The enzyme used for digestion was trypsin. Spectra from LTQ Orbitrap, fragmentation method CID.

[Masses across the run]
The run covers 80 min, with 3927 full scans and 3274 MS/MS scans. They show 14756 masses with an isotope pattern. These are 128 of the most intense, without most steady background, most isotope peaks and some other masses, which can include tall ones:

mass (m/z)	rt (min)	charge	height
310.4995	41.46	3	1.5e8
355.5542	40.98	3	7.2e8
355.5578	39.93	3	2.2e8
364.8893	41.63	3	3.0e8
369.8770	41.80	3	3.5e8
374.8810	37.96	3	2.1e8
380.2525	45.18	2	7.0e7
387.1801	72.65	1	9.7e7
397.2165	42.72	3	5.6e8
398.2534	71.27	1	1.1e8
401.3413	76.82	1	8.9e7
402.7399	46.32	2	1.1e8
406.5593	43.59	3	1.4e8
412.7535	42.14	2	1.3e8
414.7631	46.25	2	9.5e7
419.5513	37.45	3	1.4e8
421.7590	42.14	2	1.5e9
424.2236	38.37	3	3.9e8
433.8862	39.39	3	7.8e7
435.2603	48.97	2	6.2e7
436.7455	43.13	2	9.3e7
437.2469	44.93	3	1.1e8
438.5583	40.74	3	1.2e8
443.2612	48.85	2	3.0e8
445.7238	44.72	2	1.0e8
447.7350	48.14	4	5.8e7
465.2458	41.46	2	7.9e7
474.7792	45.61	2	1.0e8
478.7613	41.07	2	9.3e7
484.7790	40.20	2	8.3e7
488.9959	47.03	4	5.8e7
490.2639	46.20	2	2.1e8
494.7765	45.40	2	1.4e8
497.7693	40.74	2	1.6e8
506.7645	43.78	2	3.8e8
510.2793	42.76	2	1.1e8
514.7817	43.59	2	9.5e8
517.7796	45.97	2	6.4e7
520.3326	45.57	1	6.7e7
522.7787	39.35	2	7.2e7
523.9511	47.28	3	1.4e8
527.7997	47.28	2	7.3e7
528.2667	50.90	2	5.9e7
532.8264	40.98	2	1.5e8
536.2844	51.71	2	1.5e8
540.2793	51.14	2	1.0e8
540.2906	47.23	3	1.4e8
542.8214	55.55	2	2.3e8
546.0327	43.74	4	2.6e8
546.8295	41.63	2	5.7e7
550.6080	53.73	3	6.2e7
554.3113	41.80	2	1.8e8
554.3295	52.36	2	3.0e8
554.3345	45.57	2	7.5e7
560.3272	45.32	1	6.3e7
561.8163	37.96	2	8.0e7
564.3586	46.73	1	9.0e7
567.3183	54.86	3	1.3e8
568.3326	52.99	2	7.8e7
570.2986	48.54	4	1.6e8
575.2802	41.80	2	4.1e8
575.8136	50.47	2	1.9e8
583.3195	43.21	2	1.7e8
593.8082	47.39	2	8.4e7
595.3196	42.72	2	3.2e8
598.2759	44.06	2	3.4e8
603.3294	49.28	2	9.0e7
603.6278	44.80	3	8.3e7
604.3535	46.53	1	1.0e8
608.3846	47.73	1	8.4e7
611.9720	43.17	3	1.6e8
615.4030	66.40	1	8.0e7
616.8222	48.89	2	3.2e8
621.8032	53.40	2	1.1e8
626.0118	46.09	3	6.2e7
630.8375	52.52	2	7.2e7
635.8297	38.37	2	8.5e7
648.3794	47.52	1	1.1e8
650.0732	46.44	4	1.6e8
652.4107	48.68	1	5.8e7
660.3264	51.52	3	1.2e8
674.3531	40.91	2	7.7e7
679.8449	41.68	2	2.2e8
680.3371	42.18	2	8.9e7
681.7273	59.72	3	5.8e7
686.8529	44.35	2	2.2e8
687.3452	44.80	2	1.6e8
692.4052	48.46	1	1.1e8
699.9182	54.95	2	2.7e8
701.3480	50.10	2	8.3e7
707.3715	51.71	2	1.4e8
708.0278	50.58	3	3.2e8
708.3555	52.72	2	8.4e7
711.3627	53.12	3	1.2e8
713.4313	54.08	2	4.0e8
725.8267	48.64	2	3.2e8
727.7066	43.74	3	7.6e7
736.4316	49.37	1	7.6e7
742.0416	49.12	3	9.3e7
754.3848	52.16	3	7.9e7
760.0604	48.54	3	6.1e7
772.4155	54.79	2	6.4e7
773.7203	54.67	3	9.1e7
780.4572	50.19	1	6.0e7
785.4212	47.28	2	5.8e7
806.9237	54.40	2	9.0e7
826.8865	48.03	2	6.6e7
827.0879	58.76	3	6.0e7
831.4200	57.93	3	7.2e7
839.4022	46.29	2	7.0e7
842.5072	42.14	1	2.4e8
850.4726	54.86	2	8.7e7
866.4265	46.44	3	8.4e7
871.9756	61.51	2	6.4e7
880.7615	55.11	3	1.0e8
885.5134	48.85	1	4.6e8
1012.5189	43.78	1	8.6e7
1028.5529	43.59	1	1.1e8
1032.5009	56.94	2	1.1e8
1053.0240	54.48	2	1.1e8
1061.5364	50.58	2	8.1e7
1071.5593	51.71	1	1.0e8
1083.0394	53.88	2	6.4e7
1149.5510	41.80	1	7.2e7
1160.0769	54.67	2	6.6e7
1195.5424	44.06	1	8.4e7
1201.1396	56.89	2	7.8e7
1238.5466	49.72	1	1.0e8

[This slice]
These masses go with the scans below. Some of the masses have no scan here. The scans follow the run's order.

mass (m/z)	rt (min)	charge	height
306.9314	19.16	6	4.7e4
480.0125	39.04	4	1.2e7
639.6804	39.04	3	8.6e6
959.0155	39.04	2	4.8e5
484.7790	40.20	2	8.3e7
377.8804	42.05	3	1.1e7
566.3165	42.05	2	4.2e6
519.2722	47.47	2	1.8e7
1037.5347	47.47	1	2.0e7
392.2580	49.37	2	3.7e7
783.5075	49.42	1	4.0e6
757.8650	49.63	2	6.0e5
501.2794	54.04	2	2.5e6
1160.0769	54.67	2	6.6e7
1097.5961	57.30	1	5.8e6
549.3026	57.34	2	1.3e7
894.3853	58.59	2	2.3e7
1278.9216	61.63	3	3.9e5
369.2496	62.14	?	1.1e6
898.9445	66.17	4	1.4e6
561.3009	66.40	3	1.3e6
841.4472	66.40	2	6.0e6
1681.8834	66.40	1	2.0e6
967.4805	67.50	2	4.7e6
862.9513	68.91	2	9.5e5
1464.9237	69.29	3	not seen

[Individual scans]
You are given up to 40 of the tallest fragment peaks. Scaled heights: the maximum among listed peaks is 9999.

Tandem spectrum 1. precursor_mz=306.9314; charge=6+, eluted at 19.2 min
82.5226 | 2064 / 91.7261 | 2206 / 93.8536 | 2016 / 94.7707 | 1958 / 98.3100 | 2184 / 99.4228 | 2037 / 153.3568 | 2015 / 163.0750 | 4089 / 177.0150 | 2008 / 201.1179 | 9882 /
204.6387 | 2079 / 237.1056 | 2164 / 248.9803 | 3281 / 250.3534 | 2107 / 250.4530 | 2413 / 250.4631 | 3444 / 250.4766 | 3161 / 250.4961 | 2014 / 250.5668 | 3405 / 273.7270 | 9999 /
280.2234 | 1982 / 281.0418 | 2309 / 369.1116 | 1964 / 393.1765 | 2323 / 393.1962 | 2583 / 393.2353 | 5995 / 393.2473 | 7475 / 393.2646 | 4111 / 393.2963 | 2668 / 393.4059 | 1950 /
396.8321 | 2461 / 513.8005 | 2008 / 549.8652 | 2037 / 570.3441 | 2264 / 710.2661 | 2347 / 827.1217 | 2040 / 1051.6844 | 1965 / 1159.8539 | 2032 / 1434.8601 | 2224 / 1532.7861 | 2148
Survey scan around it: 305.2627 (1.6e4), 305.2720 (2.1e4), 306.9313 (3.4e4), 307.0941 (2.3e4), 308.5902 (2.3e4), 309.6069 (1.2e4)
Peak identities: none made
Peptide matches: not identified

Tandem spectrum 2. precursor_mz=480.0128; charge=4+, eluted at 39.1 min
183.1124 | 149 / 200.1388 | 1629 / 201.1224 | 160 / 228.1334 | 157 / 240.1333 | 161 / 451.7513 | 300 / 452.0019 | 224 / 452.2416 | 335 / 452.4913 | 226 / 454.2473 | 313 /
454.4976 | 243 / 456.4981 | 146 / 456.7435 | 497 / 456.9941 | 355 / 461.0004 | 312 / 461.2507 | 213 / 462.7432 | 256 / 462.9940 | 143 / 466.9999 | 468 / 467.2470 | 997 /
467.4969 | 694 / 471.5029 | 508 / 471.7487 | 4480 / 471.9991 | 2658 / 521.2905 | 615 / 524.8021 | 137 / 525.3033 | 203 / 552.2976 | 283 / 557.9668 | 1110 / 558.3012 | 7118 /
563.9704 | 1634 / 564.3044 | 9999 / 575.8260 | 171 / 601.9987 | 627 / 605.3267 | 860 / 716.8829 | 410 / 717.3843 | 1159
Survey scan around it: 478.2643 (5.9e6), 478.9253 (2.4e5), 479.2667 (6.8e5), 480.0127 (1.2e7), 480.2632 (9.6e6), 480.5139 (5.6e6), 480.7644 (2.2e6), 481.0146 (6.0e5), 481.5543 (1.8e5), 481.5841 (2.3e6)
Peak identities: 200.14 (a2), 228.13 (b2), 524.80 (y9^2), 563.97 (y15^3), 605.33 (y5), 716.88 (y13^2)
Peptide matches:
#1 NIEKPGETTTLKDTTIR (prob. 0.90)

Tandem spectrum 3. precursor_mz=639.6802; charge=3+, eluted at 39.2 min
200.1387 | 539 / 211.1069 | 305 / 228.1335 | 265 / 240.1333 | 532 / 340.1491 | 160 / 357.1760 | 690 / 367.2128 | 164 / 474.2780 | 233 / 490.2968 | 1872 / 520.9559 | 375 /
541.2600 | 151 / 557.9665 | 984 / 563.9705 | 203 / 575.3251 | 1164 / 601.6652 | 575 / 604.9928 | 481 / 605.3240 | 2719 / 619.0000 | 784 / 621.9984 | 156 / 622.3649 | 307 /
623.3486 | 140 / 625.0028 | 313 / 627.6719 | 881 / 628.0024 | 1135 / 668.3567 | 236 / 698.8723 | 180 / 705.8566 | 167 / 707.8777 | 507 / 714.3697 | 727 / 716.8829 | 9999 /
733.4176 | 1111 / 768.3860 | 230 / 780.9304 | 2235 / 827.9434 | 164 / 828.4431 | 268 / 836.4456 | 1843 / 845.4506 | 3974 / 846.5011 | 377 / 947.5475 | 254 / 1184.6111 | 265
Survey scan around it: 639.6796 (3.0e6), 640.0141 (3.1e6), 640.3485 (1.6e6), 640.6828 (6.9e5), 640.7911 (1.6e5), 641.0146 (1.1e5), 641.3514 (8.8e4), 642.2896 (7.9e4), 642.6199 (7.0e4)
The same neutral mass as scan 2, at another charge and at about the same time. The peaks in common include scan 2's b2, y5, y13^2 and y15^3.
Peak identities: 200.14 (a2), 211.11 (b2-NH3), 228.13 (b2), 340.15 (b3-NH3), 357.18 (b3), 367.21 (y6^2), 474.28 (y8^2), 490.30 (y4), 520.96 (y14^3), 563.97 (y15^3), 575.33 (y10^2), 601.67 (y16^3), 605.32 (y5), 668.36 (y12^2), 705.86 (b13-NH3^2), 707.88 (y13-H2O^2), 714.37 (b13^2), 716.88 (y13^2), 733.42 (y6), 768.39 (b7), 780.93 (y14^2), 836.45 (y15-H2O^2), 845.45 (y15^2), 846.50 (y7), 947.55 (y8), 1184.61 (b11)
Peptide matches:
#1 NIEKPGETTTLKDTTIR (prob. 0.99)

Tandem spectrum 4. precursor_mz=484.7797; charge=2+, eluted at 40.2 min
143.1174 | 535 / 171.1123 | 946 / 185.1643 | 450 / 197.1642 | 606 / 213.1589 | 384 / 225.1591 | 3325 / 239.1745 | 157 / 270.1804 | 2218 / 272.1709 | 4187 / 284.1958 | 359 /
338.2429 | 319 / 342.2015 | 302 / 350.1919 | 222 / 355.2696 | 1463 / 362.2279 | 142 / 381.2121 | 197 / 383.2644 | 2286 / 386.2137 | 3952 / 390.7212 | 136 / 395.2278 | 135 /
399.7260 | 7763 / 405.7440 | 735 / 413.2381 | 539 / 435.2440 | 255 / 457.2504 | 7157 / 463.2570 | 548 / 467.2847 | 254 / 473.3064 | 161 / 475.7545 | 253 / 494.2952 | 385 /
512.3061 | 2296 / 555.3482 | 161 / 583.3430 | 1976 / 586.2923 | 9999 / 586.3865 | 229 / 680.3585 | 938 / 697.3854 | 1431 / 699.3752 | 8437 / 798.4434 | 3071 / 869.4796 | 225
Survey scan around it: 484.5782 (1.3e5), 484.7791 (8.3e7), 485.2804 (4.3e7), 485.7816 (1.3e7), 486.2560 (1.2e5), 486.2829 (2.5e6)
Peak identities: none made
Peptide matches: no confident match

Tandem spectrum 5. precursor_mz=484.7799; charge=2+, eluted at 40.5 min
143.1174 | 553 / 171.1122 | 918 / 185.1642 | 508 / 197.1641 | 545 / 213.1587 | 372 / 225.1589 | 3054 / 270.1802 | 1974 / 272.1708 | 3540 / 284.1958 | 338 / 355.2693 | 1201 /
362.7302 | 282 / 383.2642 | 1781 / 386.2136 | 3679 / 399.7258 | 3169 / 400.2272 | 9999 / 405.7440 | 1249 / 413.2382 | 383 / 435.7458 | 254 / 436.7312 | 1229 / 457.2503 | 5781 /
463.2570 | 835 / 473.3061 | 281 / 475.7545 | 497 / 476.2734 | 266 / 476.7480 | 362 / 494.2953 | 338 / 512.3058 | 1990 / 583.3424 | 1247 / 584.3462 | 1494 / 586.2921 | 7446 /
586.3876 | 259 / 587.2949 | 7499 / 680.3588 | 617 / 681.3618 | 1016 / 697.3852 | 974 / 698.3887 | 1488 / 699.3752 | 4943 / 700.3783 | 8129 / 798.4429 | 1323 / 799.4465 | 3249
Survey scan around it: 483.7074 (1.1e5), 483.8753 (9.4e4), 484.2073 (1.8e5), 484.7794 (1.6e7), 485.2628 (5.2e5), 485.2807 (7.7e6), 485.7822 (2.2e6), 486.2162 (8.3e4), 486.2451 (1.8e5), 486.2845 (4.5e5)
Peak identities: none made
Peptide matches: no peptide assigned

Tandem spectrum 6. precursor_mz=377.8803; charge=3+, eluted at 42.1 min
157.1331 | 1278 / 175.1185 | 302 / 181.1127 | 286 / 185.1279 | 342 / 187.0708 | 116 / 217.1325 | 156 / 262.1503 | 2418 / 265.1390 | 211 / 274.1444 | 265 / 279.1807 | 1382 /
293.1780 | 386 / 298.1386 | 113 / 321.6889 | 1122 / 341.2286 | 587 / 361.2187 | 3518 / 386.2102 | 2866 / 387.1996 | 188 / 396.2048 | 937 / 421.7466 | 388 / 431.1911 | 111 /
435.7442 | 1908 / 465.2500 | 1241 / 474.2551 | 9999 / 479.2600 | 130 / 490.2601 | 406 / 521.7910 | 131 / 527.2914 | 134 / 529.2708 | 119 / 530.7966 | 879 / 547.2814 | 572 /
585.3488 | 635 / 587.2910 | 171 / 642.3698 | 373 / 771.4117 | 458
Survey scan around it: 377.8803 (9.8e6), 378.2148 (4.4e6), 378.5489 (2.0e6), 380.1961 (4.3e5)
Peak identities: 157.13 (a2), 175.12 (y1), 185.13 (b2), 262.15 (y2), 265.14 (y5-H2O^2), 274.14 (y5^2), 293.18 (b5^2), 341.23 (b3), 387.20 (y7-H2O^2), 396.20 (y7^2), 435.74 (b8^2), 465.25 (y8-H2O^2), 474.26 (y8^2), 479.26 (b9^2), 521.79 (y9-H2O^2), 529.27 (y5-H2O), 530.80 (y9^2), 547.28 (y5), 585.35 (b5)
Peptide matches:
#1 ALRMLPSTSR (prob. 0.99)

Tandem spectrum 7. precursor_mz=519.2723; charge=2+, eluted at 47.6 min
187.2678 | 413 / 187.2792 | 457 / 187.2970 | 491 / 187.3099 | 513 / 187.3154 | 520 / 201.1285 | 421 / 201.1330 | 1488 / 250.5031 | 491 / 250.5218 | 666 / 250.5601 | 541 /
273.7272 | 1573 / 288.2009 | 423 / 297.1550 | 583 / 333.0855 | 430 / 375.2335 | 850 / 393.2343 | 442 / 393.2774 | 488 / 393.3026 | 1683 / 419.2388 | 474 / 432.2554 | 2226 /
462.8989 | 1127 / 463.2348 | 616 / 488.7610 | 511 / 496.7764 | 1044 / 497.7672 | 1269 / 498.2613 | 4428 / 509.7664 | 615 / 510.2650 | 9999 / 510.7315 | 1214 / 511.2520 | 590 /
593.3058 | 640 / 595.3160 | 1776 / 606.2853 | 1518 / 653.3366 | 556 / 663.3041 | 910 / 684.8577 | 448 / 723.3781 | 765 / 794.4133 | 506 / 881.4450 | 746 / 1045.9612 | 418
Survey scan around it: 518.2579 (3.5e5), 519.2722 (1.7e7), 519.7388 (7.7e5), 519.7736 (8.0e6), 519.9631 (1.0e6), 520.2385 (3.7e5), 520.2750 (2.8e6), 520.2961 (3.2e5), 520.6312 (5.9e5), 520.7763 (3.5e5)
Peak identities: 288.20 (y2), 297.16 (b3-H2O), 375.23 (y3), 432.26 (y4), 510.27 (precursor-H2O^2), 595.32 (y5), 606.29 (b5), 663.30 (b6), 723.38 (y6), 794.41 (y7), 881.45 (y8)
Peptide matches:
#1 (+43.01)-LSAQYGSLR (prob. 0.85)
#2 other (prob. 0.15)

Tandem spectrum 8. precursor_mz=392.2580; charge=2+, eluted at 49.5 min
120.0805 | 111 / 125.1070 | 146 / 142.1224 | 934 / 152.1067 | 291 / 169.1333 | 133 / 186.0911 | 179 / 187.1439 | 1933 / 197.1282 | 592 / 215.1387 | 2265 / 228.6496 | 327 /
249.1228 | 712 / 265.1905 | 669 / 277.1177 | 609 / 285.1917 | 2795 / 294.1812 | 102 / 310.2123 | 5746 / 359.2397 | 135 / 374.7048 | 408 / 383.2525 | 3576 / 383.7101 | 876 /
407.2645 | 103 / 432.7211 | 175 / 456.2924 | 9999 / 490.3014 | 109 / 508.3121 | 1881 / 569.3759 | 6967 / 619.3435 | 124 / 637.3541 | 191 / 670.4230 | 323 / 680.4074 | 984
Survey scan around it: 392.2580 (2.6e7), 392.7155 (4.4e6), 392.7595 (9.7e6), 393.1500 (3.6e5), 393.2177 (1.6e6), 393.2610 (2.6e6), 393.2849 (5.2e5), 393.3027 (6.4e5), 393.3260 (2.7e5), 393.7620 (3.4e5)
Peak identities: 187.14 (a2), 197.13 (b2-H2O), 215.14 (b2), 228.65 (y4^2), 285.19 (y5^2), 310.21 (b3-H2O), 359.24 (y3), 383.25 (precursor-H2O^2), 407.26 (b4-H2O), 456.29 (y4), 569.38 (y5), 670.42 (y6)
Peptide matches:
#1 LTLPALR (prob. 0.95)

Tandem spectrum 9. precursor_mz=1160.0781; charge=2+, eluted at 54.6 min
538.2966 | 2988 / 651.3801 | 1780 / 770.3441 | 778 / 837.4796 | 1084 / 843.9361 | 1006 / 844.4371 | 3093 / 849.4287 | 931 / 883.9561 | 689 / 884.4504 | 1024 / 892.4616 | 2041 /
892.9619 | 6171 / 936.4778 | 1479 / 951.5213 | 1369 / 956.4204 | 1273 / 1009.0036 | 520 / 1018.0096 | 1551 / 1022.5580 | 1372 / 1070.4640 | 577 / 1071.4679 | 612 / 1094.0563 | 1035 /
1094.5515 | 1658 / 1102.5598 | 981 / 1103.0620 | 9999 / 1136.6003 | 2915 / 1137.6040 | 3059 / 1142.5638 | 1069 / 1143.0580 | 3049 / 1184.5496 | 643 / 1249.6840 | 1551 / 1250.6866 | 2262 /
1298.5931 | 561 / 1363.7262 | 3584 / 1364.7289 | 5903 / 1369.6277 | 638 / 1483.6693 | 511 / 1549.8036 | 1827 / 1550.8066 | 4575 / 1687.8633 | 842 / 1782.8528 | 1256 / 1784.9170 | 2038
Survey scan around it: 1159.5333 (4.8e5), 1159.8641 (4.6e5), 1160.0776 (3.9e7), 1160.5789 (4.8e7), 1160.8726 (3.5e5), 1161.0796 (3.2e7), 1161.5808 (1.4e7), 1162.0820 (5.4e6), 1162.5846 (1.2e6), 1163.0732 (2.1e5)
Peak identities: 538.30 (y4), 651.38 (y5), 837.48 (y7), 844.44 (y14^2), 883.96 (y15-H2O^2), 884.45 (y15-NH3^2), 892.96 (y15^2), 936.48 (y16^2), 951.52 (y8), 1009.00 (y17-H2O^2), 1018.01 (y17^2), 1022.56 (y9), 1070.46 (b9), 1071.47 (b9 M+1), 1094.06 (y19-H2O^2), 1094.55 (y19-NH3^2), 1103.06 (y19^2), 1136.60 (y10), 1137.60 (y10 M+1), 1249.68 (y11), 1250.69 (y11 M+1), 1364.73 (y12), 1550.81 (y13), 1687.86 (y14), 1784.92 (y15)
Peptide matches:
#1 NGIYSPHWN(+0.98)LNANSVIYVTR (prob. 0.40)
#2 other (prob. 0.60)

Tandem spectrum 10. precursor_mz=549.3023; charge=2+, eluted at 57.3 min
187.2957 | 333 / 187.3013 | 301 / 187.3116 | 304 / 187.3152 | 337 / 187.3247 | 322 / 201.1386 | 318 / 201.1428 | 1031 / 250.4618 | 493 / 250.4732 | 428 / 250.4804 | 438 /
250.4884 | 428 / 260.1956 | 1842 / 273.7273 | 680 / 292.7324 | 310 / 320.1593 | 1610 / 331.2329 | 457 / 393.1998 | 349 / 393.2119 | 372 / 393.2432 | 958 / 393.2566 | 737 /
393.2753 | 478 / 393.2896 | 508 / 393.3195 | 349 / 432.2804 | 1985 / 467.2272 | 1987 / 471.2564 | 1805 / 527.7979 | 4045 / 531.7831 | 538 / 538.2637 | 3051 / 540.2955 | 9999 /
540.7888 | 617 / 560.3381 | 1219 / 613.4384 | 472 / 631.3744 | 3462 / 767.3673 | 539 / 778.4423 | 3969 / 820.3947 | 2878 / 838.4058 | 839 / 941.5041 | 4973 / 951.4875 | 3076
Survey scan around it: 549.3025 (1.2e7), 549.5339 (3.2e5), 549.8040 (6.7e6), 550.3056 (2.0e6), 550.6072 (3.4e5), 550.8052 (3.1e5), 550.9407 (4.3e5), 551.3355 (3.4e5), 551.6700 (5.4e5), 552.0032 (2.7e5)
Peak identities: 260.20 (y2), 320.16 (b2), 331.23 (y3), 432.28 (y4), 467.23 (b3), 471.26 (y8^2), 538.26 (b4), 540.30 (precursor-H2O^2), 540.79 (precursor-NH3^2), 560.34 (y5), 631.37 (y6), 767.37 (b6), 778.44 (y7), 820.39 (b7-H2O), 838.41 (b7), 941.50 (y8), 951.49 (b8)
Peptide matches:
#1 (+43.01)-IYFAQTALK (prob. 0.90)

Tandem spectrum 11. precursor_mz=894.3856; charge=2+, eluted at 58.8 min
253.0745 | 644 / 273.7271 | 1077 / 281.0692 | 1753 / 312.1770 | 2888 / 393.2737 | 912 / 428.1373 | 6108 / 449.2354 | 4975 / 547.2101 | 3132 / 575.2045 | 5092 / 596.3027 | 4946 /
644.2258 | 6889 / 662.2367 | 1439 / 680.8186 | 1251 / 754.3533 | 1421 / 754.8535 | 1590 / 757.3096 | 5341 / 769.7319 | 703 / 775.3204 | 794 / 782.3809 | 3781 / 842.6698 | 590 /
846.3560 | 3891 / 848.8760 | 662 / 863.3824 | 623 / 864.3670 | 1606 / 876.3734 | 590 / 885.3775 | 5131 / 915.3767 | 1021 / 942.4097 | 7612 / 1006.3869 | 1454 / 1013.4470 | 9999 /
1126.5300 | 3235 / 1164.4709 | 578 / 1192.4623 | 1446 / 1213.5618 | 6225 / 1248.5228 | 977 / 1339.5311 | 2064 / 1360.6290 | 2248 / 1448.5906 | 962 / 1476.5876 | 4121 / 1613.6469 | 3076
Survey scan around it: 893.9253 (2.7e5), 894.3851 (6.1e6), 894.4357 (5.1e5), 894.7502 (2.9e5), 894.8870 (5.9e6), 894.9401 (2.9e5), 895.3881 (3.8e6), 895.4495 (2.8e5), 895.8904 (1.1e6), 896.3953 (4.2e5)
Peak identities: 253.07 (a2), 281.07 (b2), 312.18 (y2), 428.14 (b3), 449.24 (y3), 547.21 (a4), 575.20 (b4), 596.30 (y4), 644.23 (b5-H2O), 662.24 (b5), 680.82 (y10^2), 754.35 (y11^2), 754.85 (y11^2 M+1), 757.31 (b6-H2O), 775.32 (b6), 782.38 (y5), 846.36 (b7), 885.38 (precursor-H2O^2), 942.41 (y6), 1006.39 (b8), 1013.45 (y7), 1126.53 (y8), 1164.47 (a9), 1192.46 (b9), 1213.56 (y9), 1339.53 (b10), 1360.63 (y10), 1448.59 (a11), 1476.59 (b11), 1613.65 (b12)
Peptide matches:
#1 C(+39.99)HFFSLAC(+57.02)WFHHR (prob. 0.75)
#2 other (prob. 0.25)

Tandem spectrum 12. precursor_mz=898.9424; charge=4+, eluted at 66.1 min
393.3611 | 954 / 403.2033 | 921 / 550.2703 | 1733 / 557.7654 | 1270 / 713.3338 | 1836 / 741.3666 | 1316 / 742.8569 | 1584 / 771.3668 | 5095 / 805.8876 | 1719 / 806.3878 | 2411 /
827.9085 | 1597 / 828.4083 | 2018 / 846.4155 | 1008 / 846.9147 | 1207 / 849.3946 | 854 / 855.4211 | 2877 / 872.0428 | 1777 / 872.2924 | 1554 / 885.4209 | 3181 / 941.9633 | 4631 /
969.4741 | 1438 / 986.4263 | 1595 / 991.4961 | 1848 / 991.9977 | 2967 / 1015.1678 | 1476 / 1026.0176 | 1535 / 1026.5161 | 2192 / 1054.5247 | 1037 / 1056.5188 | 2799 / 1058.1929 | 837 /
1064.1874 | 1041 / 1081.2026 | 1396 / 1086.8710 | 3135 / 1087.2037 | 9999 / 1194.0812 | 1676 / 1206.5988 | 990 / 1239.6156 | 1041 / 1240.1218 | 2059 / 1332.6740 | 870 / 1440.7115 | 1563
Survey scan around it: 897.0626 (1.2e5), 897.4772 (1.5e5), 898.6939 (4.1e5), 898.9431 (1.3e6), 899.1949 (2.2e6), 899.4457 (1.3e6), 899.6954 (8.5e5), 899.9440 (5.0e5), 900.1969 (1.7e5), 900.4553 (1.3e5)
Peak identities: 403.20 (y4), 550.27 (y5), 557.77 (y10^2), 713.33 (y6), 741.37 (b12^2), 742.86 (y14^2), 771.37 (y15^2), 805.89 (b13^2), 806.39 (b13^2 M+1), 827.91 (y16^2), 828.41 (y16^2 M+1), 846.42 (b14-H2O^2), 846.91 (b14-NH3^2), 849.39 (b7), 855.42 (b14^2), 885.42 (y17^2), 941.96 (y18^2), 969.47 (b16^2), 986.43 (y9), 991.50 (y19^2), 992.00 (y19^2 M+1), 1015.17 (y28^3), 1026.02 (b17^2), 1026.52 (b17^2 M+1), 1054.52 (b18^2), 1086.87 (y30^3), 1087.20 (y30^3 M+1), 1206.60 (b10), 1239.62 (b22^2), 1240.12 (b22^2 M+1)
Peptide matches:
#1 WFSQGSRPFIFQEVIDLGGEAIKGSEYFGNGR via the M+1 peak (prob. 0.85)
#2 other (prob. 0.15)

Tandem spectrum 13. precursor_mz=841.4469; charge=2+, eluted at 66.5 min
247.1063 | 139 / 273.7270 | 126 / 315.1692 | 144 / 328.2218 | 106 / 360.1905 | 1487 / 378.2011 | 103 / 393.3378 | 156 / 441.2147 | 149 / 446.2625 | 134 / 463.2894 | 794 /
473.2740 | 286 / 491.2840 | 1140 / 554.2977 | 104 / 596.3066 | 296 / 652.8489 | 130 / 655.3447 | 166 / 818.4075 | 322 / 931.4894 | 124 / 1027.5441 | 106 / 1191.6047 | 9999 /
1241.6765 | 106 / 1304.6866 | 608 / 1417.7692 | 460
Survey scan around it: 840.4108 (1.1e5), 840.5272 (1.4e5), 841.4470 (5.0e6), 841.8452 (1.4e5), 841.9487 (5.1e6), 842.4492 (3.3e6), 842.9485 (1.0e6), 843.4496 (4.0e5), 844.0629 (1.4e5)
Peak identities: 247.11 (b2-H2O), 328.22 (internal TLL), 360.19 (b3-H2O), 378.20 (b3), 441.21 (y3), 463.29 (a4), 473.27 (b4-H2O), 491.28 (b4), 554.30 (y4), 596.31 (y9^2), 652.85 (y10^2), 655.34 (y5), 818.41 (y6), 931.49 (y7), 1027.54 (b8), 1191.60 (y9), 1241.68 (b10), 1304.69 (y10), 1417.77 (y11)
Peptide matches:
#1 YTLLPYLYTLMYK (prob. 0.99)

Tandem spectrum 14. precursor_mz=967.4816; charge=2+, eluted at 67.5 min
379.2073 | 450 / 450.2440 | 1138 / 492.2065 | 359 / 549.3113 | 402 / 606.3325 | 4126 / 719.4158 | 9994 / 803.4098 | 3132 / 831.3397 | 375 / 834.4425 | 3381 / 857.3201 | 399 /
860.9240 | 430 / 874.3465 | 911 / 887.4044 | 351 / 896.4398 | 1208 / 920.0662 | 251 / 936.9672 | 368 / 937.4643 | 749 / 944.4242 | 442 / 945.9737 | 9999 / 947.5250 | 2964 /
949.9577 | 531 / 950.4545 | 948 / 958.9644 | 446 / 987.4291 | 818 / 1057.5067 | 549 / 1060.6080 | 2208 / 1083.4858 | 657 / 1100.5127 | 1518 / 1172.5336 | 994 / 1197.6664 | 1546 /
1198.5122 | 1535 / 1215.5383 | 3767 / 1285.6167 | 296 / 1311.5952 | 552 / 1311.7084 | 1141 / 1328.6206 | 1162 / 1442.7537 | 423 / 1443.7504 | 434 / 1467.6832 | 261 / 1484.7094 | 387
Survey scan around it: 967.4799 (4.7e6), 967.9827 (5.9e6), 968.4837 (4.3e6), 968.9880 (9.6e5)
Peak identities: 379.21 (y3), 450.24 (y4), 492.21 (b4), 549.31 (y5), 606.33 (y6), 719.42 (y7), 803.41 (y14^2), 834.44 (y8), 857.32 (b7-NH3), 860.92 (y15^2), 874.35 (b7), 896.44 (y16^2), 947.53 (y9), 958.96 (precursor-NH3^2), 987.43 (b8), 1060.61 (y10), 1083.49 (b9-NH3), 1100.51 (b9), 1197.67 (y11), 1198.51 (b10-NH3), 1215.54 (b10), 1311.60 (b11-NH3), 1311.71 (y12), 1328.62 (b11), 1442.75 (y13), 1443.75 (y13 M+1), 1467.68 (b13-NH3), 1484.71 (b13)
Peptide matches:
#1 (+43.01)-VADYMNHLIDIGVAGFR (prob. 0.75)
#2 other (prob. 0.25)

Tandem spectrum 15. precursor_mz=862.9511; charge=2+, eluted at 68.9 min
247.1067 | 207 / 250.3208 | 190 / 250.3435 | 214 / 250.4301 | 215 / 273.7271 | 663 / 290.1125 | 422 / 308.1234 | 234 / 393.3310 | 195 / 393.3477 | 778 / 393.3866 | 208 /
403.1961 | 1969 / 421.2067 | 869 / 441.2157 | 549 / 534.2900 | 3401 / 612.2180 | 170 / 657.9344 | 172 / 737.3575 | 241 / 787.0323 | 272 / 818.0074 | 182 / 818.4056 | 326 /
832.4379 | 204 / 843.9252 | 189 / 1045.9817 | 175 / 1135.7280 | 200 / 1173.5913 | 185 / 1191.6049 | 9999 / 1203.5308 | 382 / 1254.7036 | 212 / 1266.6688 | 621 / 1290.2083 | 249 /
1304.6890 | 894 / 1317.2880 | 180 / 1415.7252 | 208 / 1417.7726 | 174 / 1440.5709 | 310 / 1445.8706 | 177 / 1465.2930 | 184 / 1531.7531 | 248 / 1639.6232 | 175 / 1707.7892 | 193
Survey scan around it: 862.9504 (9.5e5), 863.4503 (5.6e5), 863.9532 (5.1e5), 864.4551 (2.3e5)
Compared with scan 13, this peptide measures about 43.01 Da heavier. The peaks in common include scan 13's y3, y6, y9, y10 and y11. Shifted by that mass: that scan's b3 to 421.21, b4 to 534.29.
Peak identities: 290.11 (b2-H2O), 308.12 (b2), 403.20 (b3-H2O), 421.21 (b3), 441.22 (y3), 534.29 (b4), 818.41 (y6), 1173.59 (y9-H2O), 1191.60 (y9), 1266.67 (b10-H2O), 1304.69 (y10), 1415.73 (b11), 1417.77 (y11)
Peptide matches:
#1 (+43.01)-YTLLPYLYTLMYK (prob. 0.85)
#2 other (prob. 0.15)

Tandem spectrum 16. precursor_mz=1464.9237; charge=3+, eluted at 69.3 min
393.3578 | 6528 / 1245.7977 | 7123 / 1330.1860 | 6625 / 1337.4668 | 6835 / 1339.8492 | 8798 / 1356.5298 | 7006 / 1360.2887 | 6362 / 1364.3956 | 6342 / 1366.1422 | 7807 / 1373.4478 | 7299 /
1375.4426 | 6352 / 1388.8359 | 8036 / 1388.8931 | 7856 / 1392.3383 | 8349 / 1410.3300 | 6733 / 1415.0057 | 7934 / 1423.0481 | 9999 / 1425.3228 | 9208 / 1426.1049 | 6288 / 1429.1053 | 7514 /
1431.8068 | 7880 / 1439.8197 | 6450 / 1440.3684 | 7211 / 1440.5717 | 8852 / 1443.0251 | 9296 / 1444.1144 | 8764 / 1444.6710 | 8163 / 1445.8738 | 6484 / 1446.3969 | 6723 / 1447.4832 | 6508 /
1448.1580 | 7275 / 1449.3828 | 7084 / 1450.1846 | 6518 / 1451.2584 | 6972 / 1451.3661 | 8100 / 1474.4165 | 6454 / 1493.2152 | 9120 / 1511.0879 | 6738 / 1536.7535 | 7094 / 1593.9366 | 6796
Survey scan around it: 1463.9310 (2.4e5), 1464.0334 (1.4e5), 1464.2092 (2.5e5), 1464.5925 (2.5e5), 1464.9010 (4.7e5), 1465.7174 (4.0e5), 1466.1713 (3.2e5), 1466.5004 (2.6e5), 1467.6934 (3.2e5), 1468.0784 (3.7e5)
Peak identities: none made
Peptide matches: no confident match

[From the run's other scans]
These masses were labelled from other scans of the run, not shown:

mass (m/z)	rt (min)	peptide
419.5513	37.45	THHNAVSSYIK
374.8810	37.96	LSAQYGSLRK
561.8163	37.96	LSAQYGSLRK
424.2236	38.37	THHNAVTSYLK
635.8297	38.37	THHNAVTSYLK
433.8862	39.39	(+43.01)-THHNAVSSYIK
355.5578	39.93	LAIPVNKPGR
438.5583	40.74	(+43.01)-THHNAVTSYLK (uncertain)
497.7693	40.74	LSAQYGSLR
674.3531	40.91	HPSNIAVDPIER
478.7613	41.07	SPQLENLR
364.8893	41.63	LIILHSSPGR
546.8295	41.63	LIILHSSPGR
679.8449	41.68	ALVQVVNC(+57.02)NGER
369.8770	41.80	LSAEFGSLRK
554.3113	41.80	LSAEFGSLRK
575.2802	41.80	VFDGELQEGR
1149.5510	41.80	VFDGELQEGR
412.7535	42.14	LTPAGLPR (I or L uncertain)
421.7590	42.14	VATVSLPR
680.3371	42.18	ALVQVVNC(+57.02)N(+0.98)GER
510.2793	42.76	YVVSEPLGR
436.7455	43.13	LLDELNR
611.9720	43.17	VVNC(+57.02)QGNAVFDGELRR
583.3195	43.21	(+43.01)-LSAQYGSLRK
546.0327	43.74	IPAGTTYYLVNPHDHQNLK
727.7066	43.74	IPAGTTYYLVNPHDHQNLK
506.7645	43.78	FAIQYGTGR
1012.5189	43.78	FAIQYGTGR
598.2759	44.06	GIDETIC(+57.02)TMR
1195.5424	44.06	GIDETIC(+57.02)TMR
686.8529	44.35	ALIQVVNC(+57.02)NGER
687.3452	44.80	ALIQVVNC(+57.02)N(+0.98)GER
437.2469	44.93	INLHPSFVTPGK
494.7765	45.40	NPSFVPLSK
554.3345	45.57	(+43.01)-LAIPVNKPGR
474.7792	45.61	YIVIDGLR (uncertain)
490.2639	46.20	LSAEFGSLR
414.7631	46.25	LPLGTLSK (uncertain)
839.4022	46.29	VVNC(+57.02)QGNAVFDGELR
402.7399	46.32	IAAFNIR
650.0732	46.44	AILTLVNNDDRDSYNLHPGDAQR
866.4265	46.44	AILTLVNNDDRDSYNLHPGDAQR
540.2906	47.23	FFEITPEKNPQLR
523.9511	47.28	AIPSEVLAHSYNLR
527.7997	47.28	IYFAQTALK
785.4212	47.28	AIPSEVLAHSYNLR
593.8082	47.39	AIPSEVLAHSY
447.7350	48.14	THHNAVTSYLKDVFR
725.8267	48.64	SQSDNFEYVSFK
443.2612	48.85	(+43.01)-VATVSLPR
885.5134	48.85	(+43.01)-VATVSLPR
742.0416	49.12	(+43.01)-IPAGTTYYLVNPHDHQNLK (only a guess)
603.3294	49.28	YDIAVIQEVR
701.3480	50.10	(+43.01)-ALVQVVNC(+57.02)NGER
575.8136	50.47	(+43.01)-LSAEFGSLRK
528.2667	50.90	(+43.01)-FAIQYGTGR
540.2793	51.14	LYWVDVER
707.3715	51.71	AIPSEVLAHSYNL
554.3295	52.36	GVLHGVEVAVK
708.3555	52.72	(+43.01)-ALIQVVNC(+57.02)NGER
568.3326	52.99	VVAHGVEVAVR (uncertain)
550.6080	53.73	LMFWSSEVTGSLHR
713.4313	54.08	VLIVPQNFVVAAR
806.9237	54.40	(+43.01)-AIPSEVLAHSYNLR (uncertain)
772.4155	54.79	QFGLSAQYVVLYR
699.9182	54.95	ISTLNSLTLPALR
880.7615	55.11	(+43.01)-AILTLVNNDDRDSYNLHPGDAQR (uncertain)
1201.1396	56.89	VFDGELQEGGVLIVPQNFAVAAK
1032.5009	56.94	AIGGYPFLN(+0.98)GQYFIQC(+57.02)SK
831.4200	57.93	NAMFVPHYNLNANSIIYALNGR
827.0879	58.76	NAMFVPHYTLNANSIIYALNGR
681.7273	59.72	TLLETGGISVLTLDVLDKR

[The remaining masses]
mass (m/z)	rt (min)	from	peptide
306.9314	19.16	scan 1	unknown
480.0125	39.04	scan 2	NIEKPGETTTLKDTTIR
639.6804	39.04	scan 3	NIEKPGETTTLKDTTIR
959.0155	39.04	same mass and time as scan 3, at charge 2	NIEKPGETTTLKDTTIR
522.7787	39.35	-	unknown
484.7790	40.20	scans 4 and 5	unknown
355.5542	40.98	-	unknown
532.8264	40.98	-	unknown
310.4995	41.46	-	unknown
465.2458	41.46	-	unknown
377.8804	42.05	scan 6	ALRMLPSTSR
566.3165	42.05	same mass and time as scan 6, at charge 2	ALRMLPSTSR
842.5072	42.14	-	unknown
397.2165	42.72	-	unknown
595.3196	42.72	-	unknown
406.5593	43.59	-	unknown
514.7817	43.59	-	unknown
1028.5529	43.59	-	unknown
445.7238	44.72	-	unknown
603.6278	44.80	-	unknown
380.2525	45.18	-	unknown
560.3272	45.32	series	probably a PEG-type polymer or detergent, one of a series 44.026 Da apart in neutral mass
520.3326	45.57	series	probably a PEG-type polymer or detergent, one of a series 44.026 Da apart in neutral mass
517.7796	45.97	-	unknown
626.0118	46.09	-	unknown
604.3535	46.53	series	probably a PEG-type polymer or detergent, one of a series 44.026 Da apart in neutral mass
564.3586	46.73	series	probably a PEG-type polymer or detergent, one of a series 44.026 Da apart in neutral mass
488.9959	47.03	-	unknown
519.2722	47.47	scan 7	(+43.01)-LSAQYGSLR
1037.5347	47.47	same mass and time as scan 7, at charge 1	(+43.01)-LSAQYGSLR
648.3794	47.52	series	probably a PEG-type polymer or detergent, one of a series 44.026 Da apart in neutral mass
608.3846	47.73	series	probably a PEG-type polymer or detergent, one of a series 44.026 Da apart in neutral mass
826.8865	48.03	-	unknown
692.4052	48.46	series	probably a PEG-type polymer or detergent, one of a series 44.026 Da apart in neutral mass
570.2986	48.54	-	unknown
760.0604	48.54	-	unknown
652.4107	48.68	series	probably a PEG-type polymer or detergent, one of a series 44.026 Da apart in neutral mass
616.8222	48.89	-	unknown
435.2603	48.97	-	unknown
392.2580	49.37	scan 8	LTLPALR
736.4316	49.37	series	probably a PEG-type polymer or detergent, one of a series 44.026 Da apart in neutral mass
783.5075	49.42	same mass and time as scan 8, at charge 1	LTLPALR
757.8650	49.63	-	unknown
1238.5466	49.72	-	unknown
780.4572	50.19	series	probably a PEG-type polymer or detergent, one of a series 44.026 Da apart in neutral mass
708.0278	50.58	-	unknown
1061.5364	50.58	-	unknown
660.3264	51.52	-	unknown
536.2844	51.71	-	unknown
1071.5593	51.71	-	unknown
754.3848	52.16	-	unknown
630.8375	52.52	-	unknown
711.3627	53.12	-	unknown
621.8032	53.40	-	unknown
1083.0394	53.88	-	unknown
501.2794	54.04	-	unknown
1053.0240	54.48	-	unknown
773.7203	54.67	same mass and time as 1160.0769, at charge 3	NGIYSPHWN(+0.98)LNANSVIYVTR (only a guess)
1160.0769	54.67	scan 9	NGIYSPHWN(+0.98)LNANSVIYVTR (only a guess)
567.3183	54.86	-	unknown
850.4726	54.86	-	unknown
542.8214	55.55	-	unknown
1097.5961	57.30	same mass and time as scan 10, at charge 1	(+43.01)-IYFAQTALK
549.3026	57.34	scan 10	(+43.01)-IYFAQTALK
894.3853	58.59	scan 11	C(+39.99)HFFSLAC(+57.02)WFHHR (uncertain)
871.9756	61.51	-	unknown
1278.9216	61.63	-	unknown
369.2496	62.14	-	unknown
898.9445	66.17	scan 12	WFSQGSRPFIFQEVIDLGGEAIKGSEYFGNGR via the M+1 peak
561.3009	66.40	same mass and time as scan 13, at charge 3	YTLLPYLYTLMYK
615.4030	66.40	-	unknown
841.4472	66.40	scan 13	YTLLPYLYTLMYK
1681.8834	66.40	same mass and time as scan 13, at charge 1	YTLLPYLYTLMYK
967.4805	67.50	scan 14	(+43.01)-VADYMNHLIDIGVAGFR (uncertain)
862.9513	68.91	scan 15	(+43.01)-YTLLPYLYTLMYK
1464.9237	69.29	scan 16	unknown
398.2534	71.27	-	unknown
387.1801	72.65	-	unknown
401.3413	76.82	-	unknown